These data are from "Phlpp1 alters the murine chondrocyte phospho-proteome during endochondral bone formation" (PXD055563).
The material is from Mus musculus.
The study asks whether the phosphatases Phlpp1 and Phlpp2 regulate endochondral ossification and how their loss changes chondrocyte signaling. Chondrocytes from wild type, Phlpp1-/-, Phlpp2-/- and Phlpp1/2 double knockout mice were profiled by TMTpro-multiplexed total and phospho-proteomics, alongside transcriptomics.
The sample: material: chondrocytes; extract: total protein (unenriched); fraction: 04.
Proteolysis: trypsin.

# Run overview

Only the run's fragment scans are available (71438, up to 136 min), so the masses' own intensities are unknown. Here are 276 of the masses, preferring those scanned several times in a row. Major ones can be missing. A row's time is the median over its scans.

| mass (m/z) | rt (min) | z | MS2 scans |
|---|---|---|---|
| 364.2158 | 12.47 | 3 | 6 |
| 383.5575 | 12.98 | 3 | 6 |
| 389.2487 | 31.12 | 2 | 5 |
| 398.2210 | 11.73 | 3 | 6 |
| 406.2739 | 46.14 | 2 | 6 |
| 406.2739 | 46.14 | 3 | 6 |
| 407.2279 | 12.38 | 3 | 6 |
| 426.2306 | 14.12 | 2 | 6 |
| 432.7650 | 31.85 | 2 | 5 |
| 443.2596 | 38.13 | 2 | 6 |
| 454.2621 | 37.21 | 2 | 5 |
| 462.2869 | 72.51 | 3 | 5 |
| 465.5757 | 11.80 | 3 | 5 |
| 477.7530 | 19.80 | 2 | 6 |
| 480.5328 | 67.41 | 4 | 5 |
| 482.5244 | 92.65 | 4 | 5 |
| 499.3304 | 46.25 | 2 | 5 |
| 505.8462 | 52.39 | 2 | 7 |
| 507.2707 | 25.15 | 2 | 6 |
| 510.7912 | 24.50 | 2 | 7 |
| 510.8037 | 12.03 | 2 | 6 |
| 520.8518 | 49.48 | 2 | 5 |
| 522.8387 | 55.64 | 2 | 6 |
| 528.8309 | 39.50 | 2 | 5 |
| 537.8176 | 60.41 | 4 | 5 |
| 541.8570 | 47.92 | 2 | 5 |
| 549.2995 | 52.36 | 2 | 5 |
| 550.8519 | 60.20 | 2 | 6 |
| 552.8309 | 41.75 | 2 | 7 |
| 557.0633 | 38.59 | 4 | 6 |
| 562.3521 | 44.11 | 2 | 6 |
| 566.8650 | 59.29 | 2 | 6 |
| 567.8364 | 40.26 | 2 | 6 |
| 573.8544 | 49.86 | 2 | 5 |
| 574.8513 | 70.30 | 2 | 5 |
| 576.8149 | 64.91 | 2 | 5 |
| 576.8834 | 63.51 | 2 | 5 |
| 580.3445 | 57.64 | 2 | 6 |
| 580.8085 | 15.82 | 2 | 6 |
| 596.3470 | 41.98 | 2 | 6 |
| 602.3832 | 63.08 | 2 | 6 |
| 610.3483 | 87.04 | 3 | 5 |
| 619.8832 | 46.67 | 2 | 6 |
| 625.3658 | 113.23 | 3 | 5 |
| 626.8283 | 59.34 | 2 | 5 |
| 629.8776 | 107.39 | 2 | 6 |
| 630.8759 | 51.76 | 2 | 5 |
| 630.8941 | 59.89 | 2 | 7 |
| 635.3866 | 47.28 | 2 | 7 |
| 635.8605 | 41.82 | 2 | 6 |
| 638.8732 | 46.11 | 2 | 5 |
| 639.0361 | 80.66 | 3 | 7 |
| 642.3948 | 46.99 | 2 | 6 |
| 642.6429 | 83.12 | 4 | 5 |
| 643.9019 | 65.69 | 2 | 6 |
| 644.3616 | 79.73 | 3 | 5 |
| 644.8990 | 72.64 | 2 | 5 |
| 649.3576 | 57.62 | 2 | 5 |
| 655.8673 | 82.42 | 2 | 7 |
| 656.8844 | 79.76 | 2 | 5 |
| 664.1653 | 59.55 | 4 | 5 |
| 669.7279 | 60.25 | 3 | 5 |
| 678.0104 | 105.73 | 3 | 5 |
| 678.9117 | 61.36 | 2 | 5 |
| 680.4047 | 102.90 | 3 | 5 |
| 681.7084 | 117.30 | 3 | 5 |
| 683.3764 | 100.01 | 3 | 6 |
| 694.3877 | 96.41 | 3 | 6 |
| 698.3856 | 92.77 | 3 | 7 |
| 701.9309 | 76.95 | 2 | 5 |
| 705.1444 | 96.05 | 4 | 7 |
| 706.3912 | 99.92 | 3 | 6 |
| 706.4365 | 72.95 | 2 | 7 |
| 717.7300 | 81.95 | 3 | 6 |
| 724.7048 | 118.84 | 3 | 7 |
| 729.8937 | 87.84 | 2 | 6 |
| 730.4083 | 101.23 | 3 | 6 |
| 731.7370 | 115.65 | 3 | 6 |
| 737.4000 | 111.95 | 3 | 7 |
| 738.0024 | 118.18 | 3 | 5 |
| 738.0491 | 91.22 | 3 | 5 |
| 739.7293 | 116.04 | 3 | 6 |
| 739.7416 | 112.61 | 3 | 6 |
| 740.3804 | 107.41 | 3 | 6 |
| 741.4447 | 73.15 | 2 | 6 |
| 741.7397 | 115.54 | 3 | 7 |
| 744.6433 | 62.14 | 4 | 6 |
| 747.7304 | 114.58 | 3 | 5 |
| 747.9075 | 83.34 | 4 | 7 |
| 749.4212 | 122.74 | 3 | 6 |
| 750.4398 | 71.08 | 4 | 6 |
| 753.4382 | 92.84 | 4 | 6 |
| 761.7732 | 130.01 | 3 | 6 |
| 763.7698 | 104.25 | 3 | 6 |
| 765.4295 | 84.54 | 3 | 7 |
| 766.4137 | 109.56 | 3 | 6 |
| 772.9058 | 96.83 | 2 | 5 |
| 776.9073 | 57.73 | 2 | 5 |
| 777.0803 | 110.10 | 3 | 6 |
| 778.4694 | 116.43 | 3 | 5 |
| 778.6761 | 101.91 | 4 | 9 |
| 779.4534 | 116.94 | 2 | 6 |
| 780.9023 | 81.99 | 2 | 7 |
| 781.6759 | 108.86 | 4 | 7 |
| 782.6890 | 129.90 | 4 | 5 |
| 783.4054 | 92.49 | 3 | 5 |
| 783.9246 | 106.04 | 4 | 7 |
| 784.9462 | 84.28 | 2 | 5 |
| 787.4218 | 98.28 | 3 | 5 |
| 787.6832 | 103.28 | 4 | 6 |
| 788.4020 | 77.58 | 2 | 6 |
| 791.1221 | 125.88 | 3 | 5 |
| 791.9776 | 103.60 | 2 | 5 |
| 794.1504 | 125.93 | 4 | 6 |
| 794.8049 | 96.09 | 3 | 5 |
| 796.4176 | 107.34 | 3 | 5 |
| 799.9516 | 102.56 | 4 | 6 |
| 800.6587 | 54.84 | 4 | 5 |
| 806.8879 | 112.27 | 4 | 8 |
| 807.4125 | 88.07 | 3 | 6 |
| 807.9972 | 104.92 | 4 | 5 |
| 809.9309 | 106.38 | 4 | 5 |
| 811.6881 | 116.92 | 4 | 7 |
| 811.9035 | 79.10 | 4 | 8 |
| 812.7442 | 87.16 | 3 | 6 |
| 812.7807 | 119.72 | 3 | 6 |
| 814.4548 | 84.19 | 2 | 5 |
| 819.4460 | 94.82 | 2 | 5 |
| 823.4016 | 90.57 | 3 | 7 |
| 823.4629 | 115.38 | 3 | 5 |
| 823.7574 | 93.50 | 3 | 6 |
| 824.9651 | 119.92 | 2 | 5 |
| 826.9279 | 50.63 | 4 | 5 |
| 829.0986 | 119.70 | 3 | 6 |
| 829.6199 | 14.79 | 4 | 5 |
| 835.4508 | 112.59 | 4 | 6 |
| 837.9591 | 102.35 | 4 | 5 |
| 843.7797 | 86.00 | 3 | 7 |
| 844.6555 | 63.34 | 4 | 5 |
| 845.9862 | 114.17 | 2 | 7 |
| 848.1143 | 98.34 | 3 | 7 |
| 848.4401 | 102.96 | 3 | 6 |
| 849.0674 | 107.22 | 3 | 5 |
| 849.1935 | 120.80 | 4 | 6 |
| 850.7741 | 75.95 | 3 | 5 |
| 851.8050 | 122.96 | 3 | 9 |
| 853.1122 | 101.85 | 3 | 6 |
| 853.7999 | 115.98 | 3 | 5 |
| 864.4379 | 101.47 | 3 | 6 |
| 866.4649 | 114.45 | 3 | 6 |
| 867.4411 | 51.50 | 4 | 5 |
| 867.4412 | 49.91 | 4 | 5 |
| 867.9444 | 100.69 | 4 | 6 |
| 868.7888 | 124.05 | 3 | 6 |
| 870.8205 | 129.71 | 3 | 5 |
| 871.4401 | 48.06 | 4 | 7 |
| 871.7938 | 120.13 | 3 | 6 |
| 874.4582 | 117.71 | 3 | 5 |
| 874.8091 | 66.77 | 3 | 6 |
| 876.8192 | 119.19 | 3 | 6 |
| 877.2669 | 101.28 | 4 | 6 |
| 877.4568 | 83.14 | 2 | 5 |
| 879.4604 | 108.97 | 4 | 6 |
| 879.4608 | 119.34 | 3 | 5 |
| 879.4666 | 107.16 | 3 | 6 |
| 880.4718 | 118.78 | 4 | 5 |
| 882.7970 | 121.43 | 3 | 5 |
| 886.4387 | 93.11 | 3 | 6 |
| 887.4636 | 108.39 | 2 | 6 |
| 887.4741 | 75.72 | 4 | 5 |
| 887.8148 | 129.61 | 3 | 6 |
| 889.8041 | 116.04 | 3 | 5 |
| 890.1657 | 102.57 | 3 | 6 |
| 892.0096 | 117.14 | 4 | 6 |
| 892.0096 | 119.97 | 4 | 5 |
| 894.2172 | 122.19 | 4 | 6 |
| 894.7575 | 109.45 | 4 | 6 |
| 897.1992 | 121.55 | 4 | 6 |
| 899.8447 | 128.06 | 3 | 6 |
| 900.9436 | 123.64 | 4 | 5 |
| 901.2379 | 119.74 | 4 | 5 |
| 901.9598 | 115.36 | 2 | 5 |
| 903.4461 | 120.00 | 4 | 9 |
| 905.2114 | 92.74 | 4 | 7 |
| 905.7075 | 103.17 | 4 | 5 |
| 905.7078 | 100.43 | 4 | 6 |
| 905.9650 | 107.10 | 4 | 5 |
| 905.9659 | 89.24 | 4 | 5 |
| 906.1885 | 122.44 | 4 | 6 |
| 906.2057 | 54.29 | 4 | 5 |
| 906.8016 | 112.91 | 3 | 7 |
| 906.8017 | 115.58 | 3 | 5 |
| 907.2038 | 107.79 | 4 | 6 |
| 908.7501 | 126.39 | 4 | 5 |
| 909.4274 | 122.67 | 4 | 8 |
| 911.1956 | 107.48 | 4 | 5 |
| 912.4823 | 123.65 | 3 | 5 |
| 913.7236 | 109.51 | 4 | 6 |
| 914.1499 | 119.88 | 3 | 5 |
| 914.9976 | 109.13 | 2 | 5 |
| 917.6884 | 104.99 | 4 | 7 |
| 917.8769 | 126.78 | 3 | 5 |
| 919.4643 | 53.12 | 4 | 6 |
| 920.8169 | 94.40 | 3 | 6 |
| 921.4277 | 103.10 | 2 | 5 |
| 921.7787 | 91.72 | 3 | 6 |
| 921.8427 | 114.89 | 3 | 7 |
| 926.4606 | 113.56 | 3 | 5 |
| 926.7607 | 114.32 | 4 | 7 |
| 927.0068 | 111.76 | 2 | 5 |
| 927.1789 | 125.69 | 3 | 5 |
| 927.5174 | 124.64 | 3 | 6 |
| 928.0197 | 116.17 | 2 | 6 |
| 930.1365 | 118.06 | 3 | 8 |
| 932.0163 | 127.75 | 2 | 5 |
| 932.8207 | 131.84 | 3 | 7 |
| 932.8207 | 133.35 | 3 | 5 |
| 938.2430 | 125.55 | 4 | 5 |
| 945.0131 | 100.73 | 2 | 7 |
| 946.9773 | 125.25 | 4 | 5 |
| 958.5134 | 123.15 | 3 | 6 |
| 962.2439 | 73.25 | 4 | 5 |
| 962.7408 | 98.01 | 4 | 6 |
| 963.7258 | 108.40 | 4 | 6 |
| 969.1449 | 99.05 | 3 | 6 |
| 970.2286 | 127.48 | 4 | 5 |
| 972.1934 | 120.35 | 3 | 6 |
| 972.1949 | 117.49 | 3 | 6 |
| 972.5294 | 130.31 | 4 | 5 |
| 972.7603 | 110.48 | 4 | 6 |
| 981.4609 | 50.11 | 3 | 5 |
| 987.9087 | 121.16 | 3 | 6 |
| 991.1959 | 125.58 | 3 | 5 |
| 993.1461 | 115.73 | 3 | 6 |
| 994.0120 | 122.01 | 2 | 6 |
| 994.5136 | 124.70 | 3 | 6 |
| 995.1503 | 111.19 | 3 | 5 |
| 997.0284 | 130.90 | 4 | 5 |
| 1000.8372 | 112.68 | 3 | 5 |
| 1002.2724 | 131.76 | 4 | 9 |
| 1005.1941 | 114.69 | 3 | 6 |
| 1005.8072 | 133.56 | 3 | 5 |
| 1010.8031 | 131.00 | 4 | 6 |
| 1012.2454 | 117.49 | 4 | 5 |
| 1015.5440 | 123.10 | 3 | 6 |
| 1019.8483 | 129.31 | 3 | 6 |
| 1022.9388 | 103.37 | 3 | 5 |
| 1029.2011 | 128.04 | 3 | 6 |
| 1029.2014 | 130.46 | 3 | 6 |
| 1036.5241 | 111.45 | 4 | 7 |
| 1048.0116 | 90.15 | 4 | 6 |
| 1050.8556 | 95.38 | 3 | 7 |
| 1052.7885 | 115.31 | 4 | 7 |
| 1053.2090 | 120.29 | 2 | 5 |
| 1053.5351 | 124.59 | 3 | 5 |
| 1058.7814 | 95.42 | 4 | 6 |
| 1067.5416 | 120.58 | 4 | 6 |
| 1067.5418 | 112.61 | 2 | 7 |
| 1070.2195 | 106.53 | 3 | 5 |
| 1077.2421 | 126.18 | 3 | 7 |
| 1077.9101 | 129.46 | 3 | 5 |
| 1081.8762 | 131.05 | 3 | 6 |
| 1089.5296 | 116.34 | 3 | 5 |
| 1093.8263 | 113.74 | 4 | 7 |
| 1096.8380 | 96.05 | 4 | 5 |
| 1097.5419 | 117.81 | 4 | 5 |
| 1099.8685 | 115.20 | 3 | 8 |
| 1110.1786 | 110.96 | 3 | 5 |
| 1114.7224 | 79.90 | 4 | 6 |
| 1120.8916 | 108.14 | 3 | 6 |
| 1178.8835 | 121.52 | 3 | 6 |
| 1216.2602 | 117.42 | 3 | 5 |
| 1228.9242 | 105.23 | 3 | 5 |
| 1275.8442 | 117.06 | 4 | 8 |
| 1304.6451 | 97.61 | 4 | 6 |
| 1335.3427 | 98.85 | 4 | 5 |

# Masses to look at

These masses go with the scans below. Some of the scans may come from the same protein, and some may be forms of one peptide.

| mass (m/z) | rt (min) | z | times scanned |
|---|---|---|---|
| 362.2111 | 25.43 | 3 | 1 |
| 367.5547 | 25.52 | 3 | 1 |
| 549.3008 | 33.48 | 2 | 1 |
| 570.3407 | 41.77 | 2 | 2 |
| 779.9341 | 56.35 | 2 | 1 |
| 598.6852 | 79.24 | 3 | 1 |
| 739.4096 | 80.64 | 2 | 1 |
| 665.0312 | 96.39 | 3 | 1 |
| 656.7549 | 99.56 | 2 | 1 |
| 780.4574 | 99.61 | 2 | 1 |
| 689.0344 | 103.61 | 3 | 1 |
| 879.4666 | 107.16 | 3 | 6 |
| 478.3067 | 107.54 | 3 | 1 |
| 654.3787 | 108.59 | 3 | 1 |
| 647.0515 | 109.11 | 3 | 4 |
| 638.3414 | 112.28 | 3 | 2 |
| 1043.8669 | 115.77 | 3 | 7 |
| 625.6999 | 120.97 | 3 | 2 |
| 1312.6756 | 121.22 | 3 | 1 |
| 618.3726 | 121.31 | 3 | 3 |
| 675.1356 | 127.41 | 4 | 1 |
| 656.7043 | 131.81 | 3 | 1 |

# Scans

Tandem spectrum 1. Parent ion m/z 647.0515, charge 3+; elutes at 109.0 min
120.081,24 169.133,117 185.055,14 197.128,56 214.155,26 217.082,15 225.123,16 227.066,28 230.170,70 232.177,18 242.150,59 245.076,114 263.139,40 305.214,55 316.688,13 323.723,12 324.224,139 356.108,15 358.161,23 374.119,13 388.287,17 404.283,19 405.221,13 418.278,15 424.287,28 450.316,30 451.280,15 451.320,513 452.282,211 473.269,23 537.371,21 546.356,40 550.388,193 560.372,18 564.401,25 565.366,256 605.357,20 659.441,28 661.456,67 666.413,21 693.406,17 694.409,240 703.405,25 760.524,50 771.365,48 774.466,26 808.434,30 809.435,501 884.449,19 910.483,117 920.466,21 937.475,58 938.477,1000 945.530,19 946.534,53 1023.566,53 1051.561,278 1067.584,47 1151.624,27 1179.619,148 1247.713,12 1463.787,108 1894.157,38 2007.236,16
Peaks accounted for:
b5	938.477
y1	451.320
b4	809.435
b6	1051.561
b2	565.366
b3	694.409
b1	452.282
y2	550.388
b7	1179.619
y3 2+	324.224
a5	910.483
int(PV-CO)	169.133
int(ED)	245.076
int(LQ)	242.150
int(PV)	197.128
cleaved tag	305.214
a6	1023.566
y4	760.524
a1	424.287
int(ED-H2O)	227.066
a7	1151.624
int(LQ-CO)	214.155
imm. F	120.081
int(IED)	358.161
a3	666.413
b5-H2O	920.466
a2	537.371
int(EDE-H2O)	356.108
int(ED-CO)	217.082
int(EDE)	374.119
Sequences that fit:
1) [+304.2071]-FIEDELQIPVK[+304.2071] (0.99)
Source protein: Adenylosuccinate synthetase isozyme 2 (Adss2, P46664)
Probably mixed in: [+304.2071]-VAAIDNGLAFPLK[+304.2071], 3+, precursor 646.40. Ions: b3 546.356, y2 564.401, b4 659.441, y3 661.456, b5 774.466, b7 945.530

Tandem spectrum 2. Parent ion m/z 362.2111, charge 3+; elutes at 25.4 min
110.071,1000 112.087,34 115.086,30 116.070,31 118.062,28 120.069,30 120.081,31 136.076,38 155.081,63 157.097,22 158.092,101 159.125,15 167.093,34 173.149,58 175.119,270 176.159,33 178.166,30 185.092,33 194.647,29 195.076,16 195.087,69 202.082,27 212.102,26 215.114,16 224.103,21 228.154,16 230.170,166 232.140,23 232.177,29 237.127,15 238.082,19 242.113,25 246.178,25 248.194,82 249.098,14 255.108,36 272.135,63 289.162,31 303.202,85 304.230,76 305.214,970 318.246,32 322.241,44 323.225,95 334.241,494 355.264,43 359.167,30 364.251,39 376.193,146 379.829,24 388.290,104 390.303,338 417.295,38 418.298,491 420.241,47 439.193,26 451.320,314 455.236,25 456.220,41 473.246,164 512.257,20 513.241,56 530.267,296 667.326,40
Peaks accounted for:
imm. H	110.071
cleaved tag	305.214
b1	418.298
a1	390.303
y5	530.267
y1	175.119
y4	473.246
y3	376.193
y1-NH3	158.092
int(HG)	195.087
int(GP)	155.081
y2-NH3	272.135
y5-NH3	513.241
y4-NH3	456.220
y6	667.326
int(HG-CO)	167.093
imm. R-NH3	112.087
int(PS)	185.092
y2	289.162
y3-NH3	359.167
int(SN)	202.082
int(GPS)	242.113
y4-H2O	455.236
int(PS-CO)	157.097
int(GPS-H2O)	224.103
y5-H2O	512.257
y4 2+	237.127
Sequences that fit:
1) [+304.2071]-LHGPSNR (0.99)
Source protein: a variant or close relative of GTPase-activating protein and VPS9 domain-containing protein 1 (Gapvd1, Q6PAR5)

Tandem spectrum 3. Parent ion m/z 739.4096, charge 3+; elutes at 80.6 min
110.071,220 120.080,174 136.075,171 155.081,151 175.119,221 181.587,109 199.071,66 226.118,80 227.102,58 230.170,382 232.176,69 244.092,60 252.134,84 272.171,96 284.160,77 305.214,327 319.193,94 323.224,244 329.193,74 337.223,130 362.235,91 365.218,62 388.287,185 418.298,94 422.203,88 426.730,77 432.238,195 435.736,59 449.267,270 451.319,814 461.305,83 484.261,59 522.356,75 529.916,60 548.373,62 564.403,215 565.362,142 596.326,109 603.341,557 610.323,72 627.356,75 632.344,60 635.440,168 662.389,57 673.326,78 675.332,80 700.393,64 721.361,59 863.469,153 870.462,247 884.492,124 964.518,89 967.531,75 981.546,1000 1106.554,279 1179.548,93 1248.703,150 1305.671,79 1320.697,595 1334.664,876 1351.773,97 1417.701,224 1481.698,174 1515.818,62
Peaks accounted for:
b8	1334.664
y1	451.319
y8-H2O 2+	603.341
cleaved tag	305.214
b6	1106.554
b9-CH4SO	1417.701
y2	564.403
b4 2+	432.238
b9	1481.698
y3	635.440
b4	863.469
b7 2+	610.323
Sequences that fit:
1) [+304.2071]-RWTDENIDM[+15.9949]VALK[+304.2071] via the M+1 peak (0.99)
Source protein: Cytoplasmic dynein 1 heavy chain 1 (Dync1h1, Q9JHU4)

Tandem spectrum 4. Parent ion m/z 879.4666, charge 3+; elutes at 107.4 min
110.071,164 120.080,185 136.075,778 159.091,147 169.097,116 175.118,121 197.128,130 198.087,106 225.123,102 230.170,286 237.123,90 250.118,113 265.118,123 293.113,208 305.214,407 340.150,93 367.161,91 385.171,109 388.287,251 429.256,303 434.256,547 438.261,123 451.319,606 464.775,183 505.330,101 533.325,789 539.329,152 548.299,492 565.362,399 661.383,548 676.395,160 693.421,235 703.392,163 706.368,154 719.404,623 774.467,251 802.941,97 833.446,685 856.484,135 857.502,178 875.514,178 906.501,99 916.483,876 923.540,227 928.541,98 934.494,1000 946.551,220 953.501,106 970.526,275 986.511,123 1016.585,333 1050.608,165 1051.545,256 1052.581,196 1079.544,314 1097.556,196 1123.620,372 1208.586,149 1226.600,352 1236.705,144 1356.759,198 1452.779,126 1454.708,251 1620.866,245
Peaks accounted for:
b5	934.494
b5-H2O	916.483
b2	533.325
imm. Y	136.075
b4	833.446
b3	719.404
y1	451.319
b1	434.256
cleaved tag	305.214
y2	565.362
b7	1226.600
b6-H2O	1079.544
y5	970.526
b9	1454.708
y3	693.421
int(YE)	293.113
b6	1097.556
y3-NH3	676.395
b7-H2O	1208.586
imm. W	159.091
y4	856.484
int(TY)	265.118
y5-NH3	953.501
a2	505.330
a5	906.501
int(TY-CO)	237.123
Sequences that fit:
1) [+304.2071]-EVWNTYELDLVNYQNK[+304.2071] (0.99)
Source protein: Cytoplasmic dynein 1 heavy chain 1 (Dync1h1, Q9JHU4)
Probably mixed in: [+304.2071]-QDLLTAAPASEIAEGLNLHTIR, 3+, precursor 879.82. Ions: y1 175.118, b2 548.299, b3 661.383, b4 774.467, b5 875.514, y8 923.540, b6 946.551, y9 1052.581, y10 1123.620, y11 1236.705, y13 1452.779, y15 1620.866

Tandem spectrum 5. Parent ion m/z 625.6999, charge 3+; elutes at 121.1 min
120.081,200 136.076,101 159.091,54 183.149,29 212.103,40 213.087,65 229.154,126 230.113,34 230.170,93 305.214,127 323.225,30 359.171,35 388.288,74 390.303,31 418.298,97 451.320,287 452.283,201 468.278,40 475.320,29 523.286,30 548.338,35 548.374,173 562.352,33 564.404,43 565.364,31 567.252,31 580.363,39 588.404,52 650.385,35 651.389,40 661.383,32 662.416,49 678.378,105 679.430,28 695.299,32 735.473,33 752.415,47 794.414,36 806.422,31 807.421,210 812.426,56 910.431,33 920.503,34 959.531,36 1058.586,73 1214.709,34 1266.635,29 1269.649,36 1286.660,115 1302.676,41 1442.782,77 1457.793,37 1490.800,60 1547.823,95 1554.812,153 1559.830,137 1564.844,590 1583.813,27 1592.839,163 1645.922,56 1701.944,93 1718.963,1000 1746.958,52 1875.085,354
Peaks accounted for: no assignments
Sequences that fit: no peptide assigned

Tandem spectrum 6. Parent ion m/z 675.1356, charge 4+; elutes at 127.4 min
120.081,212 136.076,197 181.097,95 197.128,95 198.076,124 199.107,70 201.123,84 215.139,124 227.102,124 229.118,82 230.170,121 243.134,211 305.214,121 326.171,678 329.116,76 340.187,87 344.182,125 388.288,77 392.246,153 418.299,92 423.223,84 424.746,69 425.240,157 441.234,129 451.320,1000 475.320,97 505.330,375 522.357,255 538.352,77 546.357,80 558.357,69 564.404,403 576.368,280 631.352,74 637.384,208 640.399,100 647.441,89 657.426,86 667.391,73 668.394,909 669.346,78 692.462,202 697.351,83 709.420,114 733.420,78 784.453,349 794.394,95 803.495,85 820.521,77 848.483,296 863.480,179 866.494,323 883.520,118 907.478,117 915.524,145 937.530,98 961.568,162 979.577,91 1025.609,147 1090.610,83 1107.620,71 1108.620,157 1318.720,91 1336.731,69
Peaks accounted for:
y1	451.320
b3	668.394
int(TLE-H2O)	326.171
y2	564.404
b2	505.330
b5	866.494
b5-H2O	848.483
int(LE)	243.134
y3	692.462
imm. Y	136.076
b6-H2O	961.568
b7	1108.620
b1	392.246
int(PTLE)	441.234
int(TLE)	344.182
int(TL)	215.139
cleaved tag	305.214
a3	640.399
int(TL-H2O)	197.128
int(PT-H2O)	181.097
b6	979.577
b9-H2O	1318.720
y4-NH3	803.495
int(ID-CO)	201.123
b7-H2O	1090.610
int(ID)	229.118
int(PTLEID)	669.346
y4	820.521
int(PT)	199.107
b9	1336.731
Sequences that fit:
1) [+304.2071]-SIYPTLEIDIEGELQQLK[+304.2071] (0.99)
Source protein: Adenylosuccinate synthetase isozyme 2 (Adss2, P46664)

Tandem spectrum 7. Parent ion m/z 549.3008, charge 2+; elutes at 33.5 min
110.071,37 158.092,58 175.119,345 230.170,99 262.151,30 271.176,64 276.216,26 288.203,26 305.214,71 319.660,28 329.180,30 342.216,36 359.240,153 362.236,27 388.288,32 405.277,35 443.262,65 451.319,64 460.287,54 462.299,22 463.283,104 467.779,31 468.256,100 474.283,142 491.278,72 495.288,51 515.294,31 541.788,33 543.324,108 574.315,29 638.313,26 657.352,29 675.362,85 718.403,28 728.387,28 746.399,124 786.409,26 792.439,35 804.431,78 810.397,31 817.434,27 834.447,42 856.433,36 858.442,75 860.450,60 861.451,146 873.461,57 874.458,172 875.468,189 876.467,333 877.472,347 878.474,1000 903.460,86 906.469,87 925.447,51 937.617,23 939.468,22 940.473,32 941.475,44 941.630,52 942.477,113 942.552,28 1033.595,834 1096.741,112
Peaks accounted for:
y1	175.119
y3	359.240
b5-CH4SO	746.399
y5-CH4SO	543.324
a2	463.283
b4-CH4SO	675.362
b2	491.278
cleaved tag	305.214
y4-NH3	443.262
y2-NH3	271.176
y1-NH3	158.092
y4	460.287
y3-NH3	342.216
b5	810.397
b3-CH4SO	574.315
b1	362.236
b3	638.313
y2	288.203
Sequences that fit:
1) [+304.2071]-GEM[+15.9949]TALR (0.99)
Source protein: Cytoplasmic dynein 1 heavy chain 1 (Dync1h1, Q9JHU4)

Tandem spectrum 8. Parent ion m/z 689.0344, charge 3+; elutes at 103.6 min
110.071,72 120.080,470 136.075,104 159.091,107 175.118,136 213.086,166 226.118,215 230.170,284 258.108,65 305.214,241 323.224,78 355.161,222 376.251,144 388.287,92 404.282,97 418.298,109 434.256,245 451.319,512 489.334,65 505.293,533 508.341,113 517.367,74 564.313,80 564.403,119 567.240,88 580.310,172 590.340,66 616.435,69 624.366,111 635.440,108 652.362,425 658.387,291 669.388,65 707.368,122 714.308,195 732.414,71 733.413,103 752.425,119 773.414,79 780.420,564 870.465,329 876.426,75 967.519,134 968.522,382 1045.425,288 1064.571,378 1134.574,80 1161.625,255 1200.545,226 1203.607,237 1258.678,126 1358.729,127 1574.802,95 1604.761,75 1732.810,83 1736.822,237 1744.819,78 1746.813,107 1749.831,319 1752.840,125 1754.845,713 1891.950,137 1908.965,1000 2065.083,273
Peaks accounted for:
y1	451.319
parent	2065.083
cleaved tag	305.214
b7	1200.545
y9	1358.729
b3	707.368
y2	564.403
y3	635.440
imm. W	159.091
y11	1574.802
Sequences that fit:
1) [+304.2071]-WTDENIDMVALK[+304.2071] + a sodium ion in place of a proton (+21.982 Da) (site open) (0.40)
Source protein: Cytoplasmic dynein 1 heavy chain 1 (Dync1h1, Q9JHU4), if the peptide is right

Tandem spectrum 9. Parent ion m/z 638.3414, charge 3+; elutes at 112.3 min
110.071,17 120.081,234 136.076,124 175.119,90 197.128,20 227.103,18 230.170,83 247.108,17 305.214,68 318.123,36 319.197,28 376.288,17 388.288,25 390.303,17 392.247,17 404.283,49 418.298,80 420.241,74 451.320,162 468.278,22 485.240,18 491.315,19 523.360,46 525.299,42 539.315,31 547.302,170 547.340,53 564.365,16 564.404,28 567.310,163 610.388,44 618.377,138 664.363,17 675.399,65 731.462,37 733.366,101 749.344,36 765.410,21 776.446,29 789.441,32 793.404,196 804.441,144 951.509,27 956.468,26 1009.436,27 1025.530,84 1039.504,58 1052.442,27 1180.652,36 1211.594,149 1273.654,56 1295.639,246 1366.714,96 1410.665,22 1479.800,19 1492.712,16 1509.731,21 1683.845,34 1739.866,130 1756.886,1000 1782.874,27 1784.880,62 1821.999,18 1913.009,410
Peaks accounted for:
parent	1913.009
y11	1295.639
y4	547.302
b3	618.377
y6	733.366
b10	1366.714
y1	175.119
cleaved tag	305.214
b1	404.283
b4	731.462
b8	1180.652
y2-NH3	318.123
y9-NH3	1052.442
y12	1410.665
y13	1509.731
b11	1479.800
a1	376.288
y13-NH3	1492.712
Sequences that fit:
1) [+304.2071]-VVDLLAQDADIVC[+57.0215]R + a sodium ion in place of a proton (+21.982 Da) (site open) (0.90)
Source protein: Adenylosuccinate synthetase isozyme 2 (Adss2, P46664)

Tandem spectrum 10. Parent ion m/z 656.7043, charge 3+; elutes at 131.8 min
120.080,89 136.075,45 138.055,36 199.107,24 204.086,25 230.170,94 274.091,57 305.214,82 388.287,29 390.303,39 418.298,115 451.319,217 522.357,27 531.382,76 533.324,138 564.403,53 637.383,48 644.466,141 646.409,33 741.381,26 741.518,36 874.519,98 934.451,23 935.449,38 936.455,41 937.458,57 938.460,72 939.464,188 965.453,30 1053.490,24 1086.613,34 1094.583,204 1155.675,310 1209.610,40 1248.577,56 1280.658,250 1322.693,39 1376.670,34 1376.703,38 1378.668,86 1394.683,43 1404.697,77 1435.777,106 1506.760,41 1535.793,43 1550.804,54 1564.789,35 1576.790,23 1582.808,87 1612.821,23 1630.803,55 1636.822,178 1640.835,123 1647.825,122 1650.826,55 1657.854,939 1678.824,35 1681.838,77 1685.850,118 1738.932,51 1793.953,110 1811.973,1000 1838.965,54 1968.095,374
Peaks accounted for:
parent	1968.095
y1	451.319
y6	1094.583
b2	533.324
b1	418.298
y9	1435.777
b5	874.519
imm. F	120.080
cleaved tag	305.214
b9	1404.697
y10	1550.804
y2	564.403
y7	1209.610
a1	390.303
y8	1322.693
a9	1376.703
b3	646.409
Sequences that fit:
1) [+304.2071]-LDILDMFTEIK[+304.2071] with a sodium ion in place of a proton (+21.982 Da); the site is not settled (0.90)
Source protein: Adenylosuccinate synthetase isozyme 2 (Adss2, P46664)

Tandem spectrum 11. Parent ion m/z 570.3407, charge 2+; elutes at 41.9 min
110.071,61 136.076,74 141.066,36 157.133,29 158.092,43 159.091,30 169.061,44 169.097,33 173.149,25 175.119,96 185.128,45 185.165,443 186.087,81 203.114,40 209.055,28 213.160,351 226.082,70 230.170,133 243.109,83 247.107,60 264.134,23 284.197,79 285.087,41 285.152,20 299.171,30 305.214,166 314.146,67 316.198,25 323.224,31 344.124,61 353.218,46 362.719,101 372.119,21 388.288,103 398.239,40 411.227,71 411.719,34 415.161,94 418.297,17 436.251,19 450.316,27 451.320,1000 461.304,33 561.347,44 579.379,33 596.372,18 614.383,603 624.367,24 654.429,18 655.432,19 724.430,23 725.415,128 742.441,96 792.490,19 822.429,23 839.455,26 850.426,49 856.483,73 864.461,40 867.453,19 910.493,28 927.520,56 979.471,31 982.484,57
Peaks accounted for:
y1	451.320
y2	614.383
a2	185.165
b2	213.160
cleaved tag	305.214
y3-NH3	725.415
y3	742.441
int(NQ)	243.109
int(AN)	186.087
b3	284.197
imm. Y	136.076
y4	856.483
int(ANQ)	314.146
y5	927.520
int(LA)	185.128
int(AN-CO)	158.092
b4	398.239
int(LAN)	299.171
int(LA-CO)	157.133
y5-NH3	910.493
y4-NH3	839.455
y3-H2O	724.430
y2-H2O	596.372
Sequences that fit:
1) VLANQYK[+304.2071] (0.98)
Source protein: Adenylosuccinate synthetase isozyme 2 (Adss2, P46664)

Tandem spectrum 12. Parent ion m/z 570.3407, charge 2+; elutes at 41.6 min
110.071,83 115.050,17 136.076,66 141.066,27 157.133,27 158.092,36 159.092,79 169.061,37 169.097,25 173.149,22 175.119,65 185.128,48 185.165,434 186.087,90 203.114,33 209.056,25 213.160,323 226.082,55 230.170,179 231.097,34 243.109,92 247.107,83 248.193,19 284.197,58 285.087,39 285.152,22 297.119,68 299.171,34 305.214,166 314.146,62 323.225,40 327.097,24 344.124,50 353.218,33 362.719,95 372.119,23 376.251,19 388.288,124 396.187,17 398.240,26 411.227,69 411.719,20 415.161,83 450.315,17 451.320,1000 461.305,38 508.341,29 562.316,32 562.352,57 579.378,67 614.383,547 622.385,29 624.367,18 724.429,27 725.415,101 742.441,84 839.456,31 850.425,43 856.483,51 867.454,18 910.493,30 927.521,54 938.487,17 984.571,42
The same precursor as scan 11 and at about the same time. Shared peaks include scan 11's b2, b3, b4, y1, y2, y3, y4 and y5.
Peaks accounted for:
y1	451.320
y2	614.383
a2	185.165
b2	213.160
cleaved tag	305.214
y3-NH3	725.415
int(NQ)	243.109
int(AN)	186.087
y3	742.441
imm. Y	136.076
int(ANQ)	314.146
b3	284.197
y5	927.521
y4	856.483
int(LA)	185.128
int(AN-CO)	158.092
int(LAN)	299.171
y4-NH3	839.456
y5-NH3	910.493
y3-H2O	724.429
int(LA-CO)	157.133
b4	398.240
Sequences that fit:
1) VLANQYK[+304.2071] (0.98)
Source protein: Adenylosuccinate synthetase isozyme 2 (Adss2, P46664)

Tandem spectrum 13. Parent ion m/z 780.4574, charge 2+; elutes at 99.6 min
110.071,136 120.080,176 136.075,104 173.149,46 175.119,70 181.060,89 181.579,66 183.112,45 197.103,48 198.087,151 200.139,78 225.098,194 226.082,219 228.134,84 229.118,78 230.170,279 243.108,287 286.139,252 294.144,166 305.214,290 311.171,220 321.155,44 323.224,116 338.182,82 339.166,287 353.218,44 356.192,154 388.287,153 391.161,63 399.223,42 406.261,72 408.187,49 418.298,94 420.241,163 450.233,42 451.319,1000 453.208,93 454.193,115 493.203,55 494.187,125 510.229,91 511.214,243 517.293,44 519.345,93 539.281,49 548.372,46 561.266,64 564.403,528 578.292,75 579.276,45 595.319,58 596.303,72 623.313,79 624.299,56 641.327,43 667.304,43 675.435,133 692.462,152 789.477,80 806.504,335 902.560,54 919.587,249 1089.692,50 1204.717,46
Peaks accounted for:
y1	451.319
y2	564.403
y4	806.504
cleaved tag	305.214
b3-NH3	339.166
b2	243.108
int(LDG)	286.139
y5	919.587
b5-NH3	511.214
b2-NH3	226.082
b2-H2O	225.098
b3	356.192
y3	692.462
y3-NH3	675.435
b4-NH3	454.193
b4-H2O	453.208
b5-H2O	510.229
int(NL)	228.134
b3-H2O	338.182
y4-NH3	789.477
b6-H2O	623.313
int(LD)	229.118
int(NL-CO)	200.139
b6-NH3	624.299
y5-NH3	902.560
y7	1089.692
y8	1204.717
b6	641.327
int(LDGL)	399.223
Sequences that fit:
1) QNLDGLLNQLK[+304.2071] (0.99)
Source protein: Cytoplasmic dynein 1 heavy chain 1 (Dync1h1, Q9JHU4)

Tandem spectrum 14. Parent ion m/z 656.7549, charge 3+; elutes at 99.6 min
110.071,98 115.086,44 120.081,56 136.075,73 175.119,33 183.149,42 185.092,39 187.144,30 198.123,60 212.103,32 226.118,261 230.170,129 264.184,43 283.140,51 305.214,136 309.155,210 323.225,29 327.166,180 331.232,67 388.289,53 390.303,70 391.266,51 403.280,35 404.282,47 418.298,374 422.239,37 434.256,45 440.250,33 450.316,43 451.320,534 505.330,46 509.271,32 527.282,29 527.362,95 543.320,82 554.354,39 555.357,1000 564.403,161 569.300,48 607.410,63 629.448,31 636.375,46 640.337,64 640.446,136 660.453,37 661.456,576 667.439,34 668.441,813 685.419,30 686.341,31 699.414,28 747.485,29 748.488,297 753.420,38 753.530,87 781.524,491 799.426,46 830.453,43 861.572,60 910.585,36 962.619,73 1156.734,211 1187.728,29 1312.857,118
Peaks accounted for:
b2	555.357
b3	668.441
y3	661.456
y1	451.320
b4	781.524
b1	418.298
y4	748.488
int(PQ)	226.118
int(PQT-H2O)	309.155
int(PQT)	327.166
y2	564.403
cleaved tag	305.214
a3	640.446
imm. H	110.071
a2	527.362
a4	753.530
y6	962.619
a1	390.303
y3 2+	331.232
int(PQ-CO)	198.123
y5	861.572
b4 2+	391.266
int(SP)	185.092
int(IPQT)	440.250
int(PQTLS)	527.282
y8	1187.728
Sequences that fit:
1) [+304.2071]-LHLIPQTLSPLK[+304.2071] (0.99)
Source protein: Cytoplasmic dynein 1 heavy chain 1 (Dync1h1, Q9JHU4)

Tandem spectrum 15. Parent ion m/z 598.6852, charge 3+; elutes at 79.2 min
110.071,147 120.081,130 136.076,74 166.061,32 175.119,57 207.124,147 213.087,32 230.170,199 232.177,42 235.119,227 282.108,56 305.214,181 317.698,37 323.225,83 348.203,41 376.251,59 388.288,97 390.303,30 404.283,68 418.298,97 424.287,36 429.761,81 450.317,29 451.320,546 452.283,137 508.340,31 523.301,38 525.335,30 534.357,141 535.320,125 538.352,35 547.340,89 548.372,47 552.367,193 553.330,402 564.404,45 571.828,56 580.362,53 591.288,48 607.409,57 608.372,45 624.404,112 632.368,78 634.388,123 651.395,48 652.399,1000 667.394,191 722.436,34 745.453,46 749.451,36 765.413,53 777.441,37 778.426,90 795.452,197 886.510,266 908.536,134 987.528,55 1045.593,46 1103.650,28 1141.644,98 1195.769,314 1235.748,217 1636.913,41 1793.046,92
Peaks accounted for:
b3	652.399
y1	451.320
b2	553.330
b5	886.510
int(PH)	235.119
y4	795.452
y2	552.367
y3	667.394
cleaved tag	305.214
int(PH-CO)	207.124
imm. H	110.071
y2-H2O	534.357
b1	452.283
y5	908.536
imm. F	120.081
b2-H2O	535.320
b3-H2O	634.388
a3	624.404
y4-NH3	778.426
y7 2+	571.828
int(PHLQD)	591.288
y6	1045.593
int(PHL)	348.203
y6 2+	523.301
y4-H2O	777.441
a1	424.287
b4	749.451
a2	525.335
Sequences that fit:
1) [+304.2071]-FTVPHLQDTK[+304.2071] (0.99)
Source protein: Integrin alpha-5 (Itga5, P11688)

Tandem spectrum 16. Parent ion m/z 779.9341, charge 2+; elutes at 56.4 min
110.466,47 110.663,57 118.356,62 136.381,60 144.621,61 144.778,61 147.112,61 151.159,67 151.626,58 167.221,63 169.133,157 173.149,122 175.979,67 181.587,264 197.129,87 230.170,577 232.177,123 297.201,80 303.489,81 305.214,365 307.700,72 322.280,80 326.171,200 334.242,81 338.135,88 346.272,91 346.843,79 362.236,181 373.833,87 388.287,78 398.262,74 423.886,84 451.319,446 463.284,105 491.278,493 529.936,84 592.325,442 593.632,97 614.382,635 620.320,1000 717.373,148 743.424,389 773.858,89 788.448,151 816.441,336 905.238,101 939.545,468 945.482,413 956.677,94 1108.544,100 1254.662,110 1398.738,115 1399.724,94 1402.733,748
Peaks accounted for:
b3	620.320
y2	614.382
b2	491.278
y5	939.545
y1	451.319
a3	592.325
b6	945.482
y3	743.424
cleaved tag	305.214
b5	816.441
int(EPV)	326.171
b1	362.236
int(PV-CO)	169.133
a5	788.448
b4	717.373
a2	463.284
b7	1108.544
int(PV)	197.129
a1	334.242
Sequences that fit:
1) [+304.2071]-GEEPVEYK[+304.2071] (0.99)
Source protein: Integrin alpha-5 (Itga5, P11688)

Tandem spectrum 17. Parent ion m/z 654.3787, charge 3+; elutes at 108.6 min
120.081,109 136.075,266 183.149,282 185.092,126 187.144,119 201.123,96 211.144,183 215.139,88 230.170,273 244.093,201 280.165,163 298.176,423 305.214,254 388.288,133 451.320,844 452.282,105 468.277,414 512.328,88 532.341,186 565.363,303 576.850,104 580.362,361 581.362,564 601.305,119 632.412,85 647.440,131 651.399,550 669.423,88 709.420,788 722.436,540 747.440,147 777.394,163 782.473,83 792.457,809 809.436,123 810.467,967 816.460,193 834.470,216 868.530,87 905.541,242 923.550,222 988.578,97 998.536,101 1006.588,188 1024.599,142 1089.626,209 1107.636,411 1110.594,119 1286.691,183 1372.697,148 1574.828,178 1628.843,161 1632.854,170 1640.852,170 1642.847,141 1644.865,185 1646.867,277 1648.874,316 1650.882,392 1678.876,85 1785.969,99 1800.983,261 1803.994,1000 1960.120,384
Peaks accounted for:
y1	451.320
b2	565.363
cleaved tag	305.214
y3	647.440
b4	809.436
imm. F	120.081
b1	452.282
y7 2+	576.850
Sequences that fit:
1) [+304.2071]-FIEDELQIPVK[+304.2071] plus a sodium ion in place of a proton (+21.982 Da), site not determined (0.40)
Source protein: Adenylosuccinate synthetase isozyme 2 (Adss2, P46664), if the peptide is right

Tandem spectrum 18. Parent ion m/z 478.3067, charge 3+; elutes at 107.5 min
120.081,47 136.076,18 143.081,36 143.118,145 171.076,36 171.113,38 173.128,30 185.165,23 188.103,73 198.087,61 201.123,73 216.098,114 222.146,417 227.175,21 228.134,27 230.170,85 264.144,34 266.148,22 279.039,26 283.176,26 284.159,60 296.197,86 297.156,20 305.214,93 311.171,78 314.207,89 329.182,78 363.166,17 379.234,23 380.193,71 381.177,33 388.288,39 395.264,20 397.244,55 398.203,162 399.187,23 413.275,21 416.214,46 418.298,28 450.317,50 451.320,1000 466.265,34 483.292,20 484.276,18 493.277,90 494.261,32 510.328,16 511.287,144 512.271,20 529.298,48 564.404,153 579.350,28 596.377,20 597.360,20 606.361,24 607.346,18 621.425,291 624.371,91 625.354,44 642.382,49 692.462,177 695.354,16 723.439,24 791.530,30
Peaks accounted for:
y1	451.320
y3	621.425
y4	692.462
b4-H2O	398.203
y2	564.404
int(VA-CO)	143.118
b5-H2O	511.287
b2	216.098
cleaved tag	305.214
b6-H2O	624.371
int(ISL)	314.207
int(ISL-H2O)	296.197
b3	329.182
b3-H2O	311.171
int(IS)	201.123
a2	188.103
b2-H2O	198.087
b6	642.382
b5	529.298
b4	416.214
b6-NH3	625.354
int(VA)	171.113
int(IS-CO)	173.128
y5	791.530
int(VAG)	228.134
b7-H2O	723.439
b4-NH3	399.187
int(LL)	227.175
int(SLLV)	413.275
b5-NH3	512.271
Sequences that fit:
1) NTISLLVAGLK[+304.2071] (0.99)
Source protein: Cytoplasmic dynein 1 heavy chain 1 (Dync1h1, Q9JHU4)

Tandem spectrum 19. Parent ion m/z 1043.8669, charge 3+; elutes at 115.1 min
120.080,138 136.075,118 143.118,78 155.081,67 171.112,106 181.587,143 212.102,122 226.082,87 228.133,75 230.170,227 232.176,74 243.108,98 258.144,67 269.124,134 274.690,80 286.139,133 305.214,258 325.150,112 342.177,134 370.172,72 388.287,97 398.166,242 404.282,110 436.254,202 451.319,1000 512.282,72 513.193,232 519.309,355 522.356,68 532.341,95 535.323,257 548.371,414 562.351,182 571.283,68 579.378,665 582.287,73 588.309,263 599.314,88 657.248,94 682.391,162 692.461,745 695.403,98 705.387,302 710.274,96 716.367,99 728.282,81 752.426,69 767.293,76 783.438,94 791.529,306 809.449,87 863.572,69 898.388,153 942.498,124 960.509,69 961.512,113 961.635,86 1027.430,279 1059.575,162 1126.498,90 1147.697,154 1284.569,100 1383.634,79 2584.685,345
Peaks accounted for:
y1	451.319
y3	692.461
y2	579.378
y4	791.529
cleaved tag	305.214
int(PGGGE)	398.166
int(PGGGED)	513.193
y2-NH3	562.351
y8	1147.697
int(VQN)	342.177
int(PGGG)	269.124
int(VAD)	286.139
int(PGG)	212.102
y6	961.635
int(VSA)	258.144
Sequences that fit:
1) [+42.0106]-SEPGGGEDGSAGLEVSAVQNVADVAVLQK[+304.2071] (0.60)
Source protein: Cytoplasmic dynein 1 heavy chain 1 (Dync1h1, Q9JHU4), if the peptide is right

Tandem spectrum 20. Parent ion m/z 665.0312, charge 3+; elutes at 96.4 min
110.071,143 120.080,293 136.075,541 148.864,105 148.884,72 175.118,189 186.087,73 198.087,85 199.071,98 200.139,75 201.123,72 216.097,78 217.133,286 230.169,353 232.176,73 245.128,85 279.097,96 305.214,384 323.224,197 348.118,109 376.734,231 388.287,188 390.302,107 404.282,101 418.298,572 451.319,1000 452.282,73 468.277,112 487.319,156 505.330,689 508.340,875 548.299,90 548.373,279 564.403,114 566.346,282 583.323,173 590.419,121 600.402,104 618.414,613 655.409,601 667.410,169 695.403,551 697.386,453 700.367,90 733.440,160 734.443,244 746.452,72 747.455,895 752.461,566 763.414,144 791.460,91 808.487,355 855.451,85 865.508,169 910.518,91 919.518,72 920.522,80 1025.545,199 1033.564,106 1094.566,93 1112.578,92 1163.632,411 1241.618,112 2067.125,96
Peaks accounted for:
y1	451.319
b4	747.455
y2	508.340
b2	505.330
b3	618.414
y3	655.409
b1	418.298
y4	752.461
imm. Y	136.075
cleaved tag	305.214
imm. F	120.080
int(PF-CO)	217.133
y4 2+	376.734
b6	1025.545
b2-H2O	487.319
a3	590.419
b8	1241.618
a1	390.302
b3-H2O	600.402
int(YD)	279.097
b7-H2O	1094.566
b7	1112.578
b5	910.518
int(PF)	245.128
int(SI)	201.123
Sequences that fit:
1) [+304.2071]-LSIEYDSEPFGK[+304.2071] (0.99)
Source protein: Cryptochrome-1 (Cry1, P97784)
Probably mixed in: [+304.2071]-YNILGTNTIMDK[+304.2071], 3+, precursor 664.38. Ions: y2 566.346, b3 695.403, y3 697.386, b4 808.487, b5 865.508

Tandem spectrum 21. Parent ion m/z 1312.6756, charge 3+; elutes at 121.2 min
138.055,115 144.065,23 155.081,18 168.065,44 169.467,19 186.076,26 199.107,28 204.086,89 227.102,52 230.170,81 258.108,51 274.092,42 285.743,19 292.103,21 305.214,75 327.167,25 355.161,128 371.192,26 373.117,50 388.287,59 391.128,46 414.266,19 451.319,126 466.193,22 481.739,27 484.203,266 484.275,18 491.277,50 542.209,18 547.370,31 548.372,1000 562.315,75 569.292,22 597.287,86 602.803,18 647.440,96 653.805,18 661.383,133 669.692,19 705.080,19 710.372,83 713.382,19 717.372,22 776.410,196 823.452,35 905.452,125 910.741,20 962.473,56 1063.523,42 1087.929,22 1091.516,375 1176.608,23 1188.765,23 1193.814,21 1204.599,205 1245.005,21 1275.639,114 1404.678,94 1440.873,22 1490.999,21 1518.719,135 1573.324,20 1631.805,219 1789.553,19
Peaks accounted for:
y2	548.372
b8	1091.516
int(PEQE)	484.203
b13	1631.805
b9	1204.599
b5	776.410
b12	1518.719
b4	661.383
int(PEQ)	355.161
y1	451.319
b6	905.452
b10	1275.639
y3	647.440
b11	1404.678
int(PEQEI)	597.287
int(PEQEIL)	710.372
cleaved tag	305.214
b3	562.315
b7	962.473
int(PE)	227.102
int(EQ)	258.108
int(C[+57.0215]ET-H2O)	373.117
b2	491.277
int(C[+57.0215]ET)	391.128
a8	1063.523
int(PE-CO)	199.107
int(QEI)	371.192
a9	1176.608
int(QEIL)	484.275
Sequences that fit:
1) [+304.2071]-GEAVDEGEIAENLPEQEILIQSVC[+57.0215]ETMVPK[+304.2071] (0.99)
Source protein: Cytoplasmic dynein 1 heavy chain 1 (Dync1h1, Q9JHU4)

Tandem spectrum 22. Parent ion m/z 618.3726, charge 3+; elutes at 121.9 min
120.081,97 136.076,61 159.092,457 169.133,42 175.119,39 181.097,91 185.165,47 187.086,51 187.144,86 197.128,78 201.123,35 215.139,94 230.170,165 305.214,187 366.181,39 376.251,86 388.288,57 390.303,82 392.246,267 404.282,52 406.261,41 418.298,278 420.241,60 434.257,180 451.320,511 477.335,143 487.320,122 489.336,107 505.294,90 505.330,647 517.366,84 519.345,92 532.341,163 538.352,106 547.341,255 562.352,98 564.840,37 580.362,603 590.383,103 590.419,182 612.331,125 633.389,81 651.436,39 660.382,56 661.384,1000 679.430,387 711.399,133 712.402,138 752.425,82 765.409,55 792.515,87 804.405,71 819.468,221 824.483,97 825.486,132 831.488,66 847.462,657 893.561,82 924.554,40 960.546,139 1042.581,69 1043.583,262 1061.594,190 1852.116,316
Peaks accounted for:
b3	661.384
b4	847.462
y2	580.362
y1	451.320
imm. W	159.092
y3	679.430
b1	418.298
b6-H2O	1043.583
a4	819.468
b6	1061.594
cleaved tag	305.214
b2	532.341
b5	960.546
y2-H2O	562.352
int(LT)	215.139
y4	792.515
int(LT-CO)	187.144
y5	893.561
a1	390.303
a3	633.389
int(LT-H2O)	197.128
Sequences that fit:
1) [+304.2071]-INEWLTLVEK[+304.2071] (0.99)
Source protein: Cytoplasmic dynein 1 heavy chain 1 (Dync1h1, Q9JHU4)

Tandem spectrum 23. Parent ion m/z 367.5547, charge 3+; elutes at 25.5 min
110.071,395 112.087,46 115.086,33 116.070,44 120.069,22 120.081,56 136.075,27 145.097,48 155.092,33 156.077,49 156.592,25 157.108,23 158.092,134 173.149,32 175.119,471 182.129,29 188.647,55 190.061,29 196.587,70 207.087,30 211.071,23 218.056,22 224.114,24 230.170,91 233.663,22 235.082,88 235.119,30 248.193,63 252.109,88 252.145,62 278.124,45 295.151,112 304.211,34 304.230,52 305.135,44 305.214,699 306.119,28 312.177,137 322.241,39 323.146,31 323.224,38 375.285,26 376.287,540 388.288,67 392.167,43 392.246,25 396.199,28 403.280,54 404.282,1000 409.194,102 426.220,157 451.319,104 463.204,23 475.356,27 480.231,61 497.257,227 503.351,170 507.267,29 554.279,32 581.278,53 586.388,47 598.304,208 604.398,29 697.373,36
Peaks accounted for:
b1	404.282
cleaved tag	305.214
a1	376.287
y1	175.119
imm. H	110.071
y4	497.257
y5	598.304
b2	503.351
y3	426.220
y2	312.177
y1-NH3	158.092
y2-NH3	295.151
y3-NH3	409.194
int(NH)	252.109
y4-NH3	480.231
y5-NH3	581.278
b3-H2O	586.388
imm. R-NH3	112.087
y6	697.373
int(ANH)	323.146
b3	604.398
a2	475.356
y2 2+	156.592
int(NH-CO)	224.114
y1-H2O	157.108
Sequences that fit:
1) [+304.2071]-VVTANHR (0.99)
Source protein: GTPase-activating protein and VPS9 domain-containing protein 1 (Gapvd1, Q6PAR5)

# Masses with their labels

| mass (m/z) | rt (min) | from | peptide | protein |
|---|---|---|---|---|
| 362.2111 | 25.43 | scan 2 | [+304.2071]-LHGPSNR | a variant or close relative of Gapvd1 |
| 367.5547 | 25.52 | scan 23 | [+304.2071]-VVTANHR | Gapvd1 |
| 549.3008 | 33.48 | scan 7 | [+304.2071]-GEM[+15.9949]TALR | Dync1h1 |
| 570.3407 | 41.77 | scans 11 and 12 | VLANQYK[+304.2071] | Adss2 |
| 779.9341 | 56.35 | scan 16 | [+304.2071]-GEEPVEYK[+304.2071] | Itga5 |
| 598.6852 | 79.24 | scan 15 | [+304.2071]-FTVPHLQDTK[+304.2071] | Itga5 |
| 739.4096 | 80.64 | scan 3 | [+304.2071]-RWTDENIDM[+15.9949]VALK[+304.2071] via the M+1 peak | Dync1h1 |
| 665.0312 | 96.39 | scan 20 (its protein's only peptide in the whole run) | [+304.2071]-LSIEYDSEPFGK[+304.2071] | Cry1 (rests on one peptide) |
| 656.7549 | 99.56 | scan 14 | [+304.2071]-LHLIPQTLSPLK[+304.2071] | Dync1h1 |
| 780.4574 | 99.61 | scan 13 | QNLDGLLNQLK[+304.2071] | Dync1h1 |
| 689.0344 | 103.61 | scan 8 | [+304.2071]-WTDENIDMVALK[+304.2071] plus a sodium ion in place of a proton (+21.982 Da), site not determined (only a guess) | Dync1h1, if the peptide is right |
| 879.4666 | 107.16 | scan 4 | [+304.2071]-EVWNTYELDLVNYQNK[+304.2071] | Dync1h1 |
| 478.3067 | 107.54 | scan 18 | NTISLLVAGLK[+304.2071] | Dync1h1 |
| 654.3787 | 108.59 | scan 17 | [+304.2071]-FIEDELQIPVK[+304.2071] plus a sodium ion in place of a proton (+21.982 Da), site not determined (only a guess) | Adss2, if the peptide is right |
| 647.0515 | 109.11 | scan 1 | [+304.2071]-FIEDELQIPVK[+304.2071] | Adss2 |
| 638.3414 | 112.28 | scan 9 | [+304.2071]-VVDLLAQDADIVC[+57.0215]R plus a sodium ion in place of a proton (+21.982 Da), site not determined | Adss2 |
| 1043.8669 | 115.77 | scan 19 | [+42.0106]-SEPGGGEDGSAGLEVSAVQNVADVAVLQK[+304.2071] (uncertain) | Dync1h1, if the peptide is right |
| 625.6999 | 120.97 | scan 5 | no label | - |
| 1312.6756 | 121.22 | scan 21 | [+304.2071]-GEAVDEGEIAENLPEQEILIQSVC[+57.0215]ETMVPK[+304.2071] | Dync1h1 |
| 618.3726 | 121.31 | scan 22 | [+304.2071]-INEWLTLVEK[+304.2071] | Dync1h1 |
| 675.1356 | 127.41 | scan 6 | [+304.2071]-SIYPTLEIDIEGELQQLK[+304.2071] | Adss2 |
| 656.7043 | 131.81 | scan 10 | [+304.2071]-LDILDMFTEIK[+304.2071], carrying a sodium ion in place of a proton (+21.982 Da) at an undetermined site | Adss2 |

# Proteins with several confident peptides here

- Scans 1, 6, 9, 10, 11 and 12: 5 peptides of Adenylosuccinate synthetase isozyme 2 (Adss2, P46664). These scans cover residues 46-59, 197-221, 363-373 and 431-441 of its 456 residues. Scan 17 may belong here too.
- Scans 2 and 23: 2 peptides of GTPase-activating protein and VPS9 domain-containing protein 1 (Gapvd1, Q6PAR5) or of its close relatives.
- Scans 3, 4, 7, 13, 14, 18, 21 and 22: 8 peptides of Cytoplasmic dynein 1 heavy chain 1 (Dync1h1, Q9JHU4). These scans cover residues 797-807, 1359-1369, 1466-1481, 1696-1705, 2117-2146, 2171-2177, 2842-2854 and 4386-4397 of its 4644 residues. Scans 8 and 19 may belong here too.
- Scans 15 and 16: 2 peptides of Integrin alpha-5 (Itga5, P11688). These scans cover residues 133-140 and 752-761 of its 1053 residues.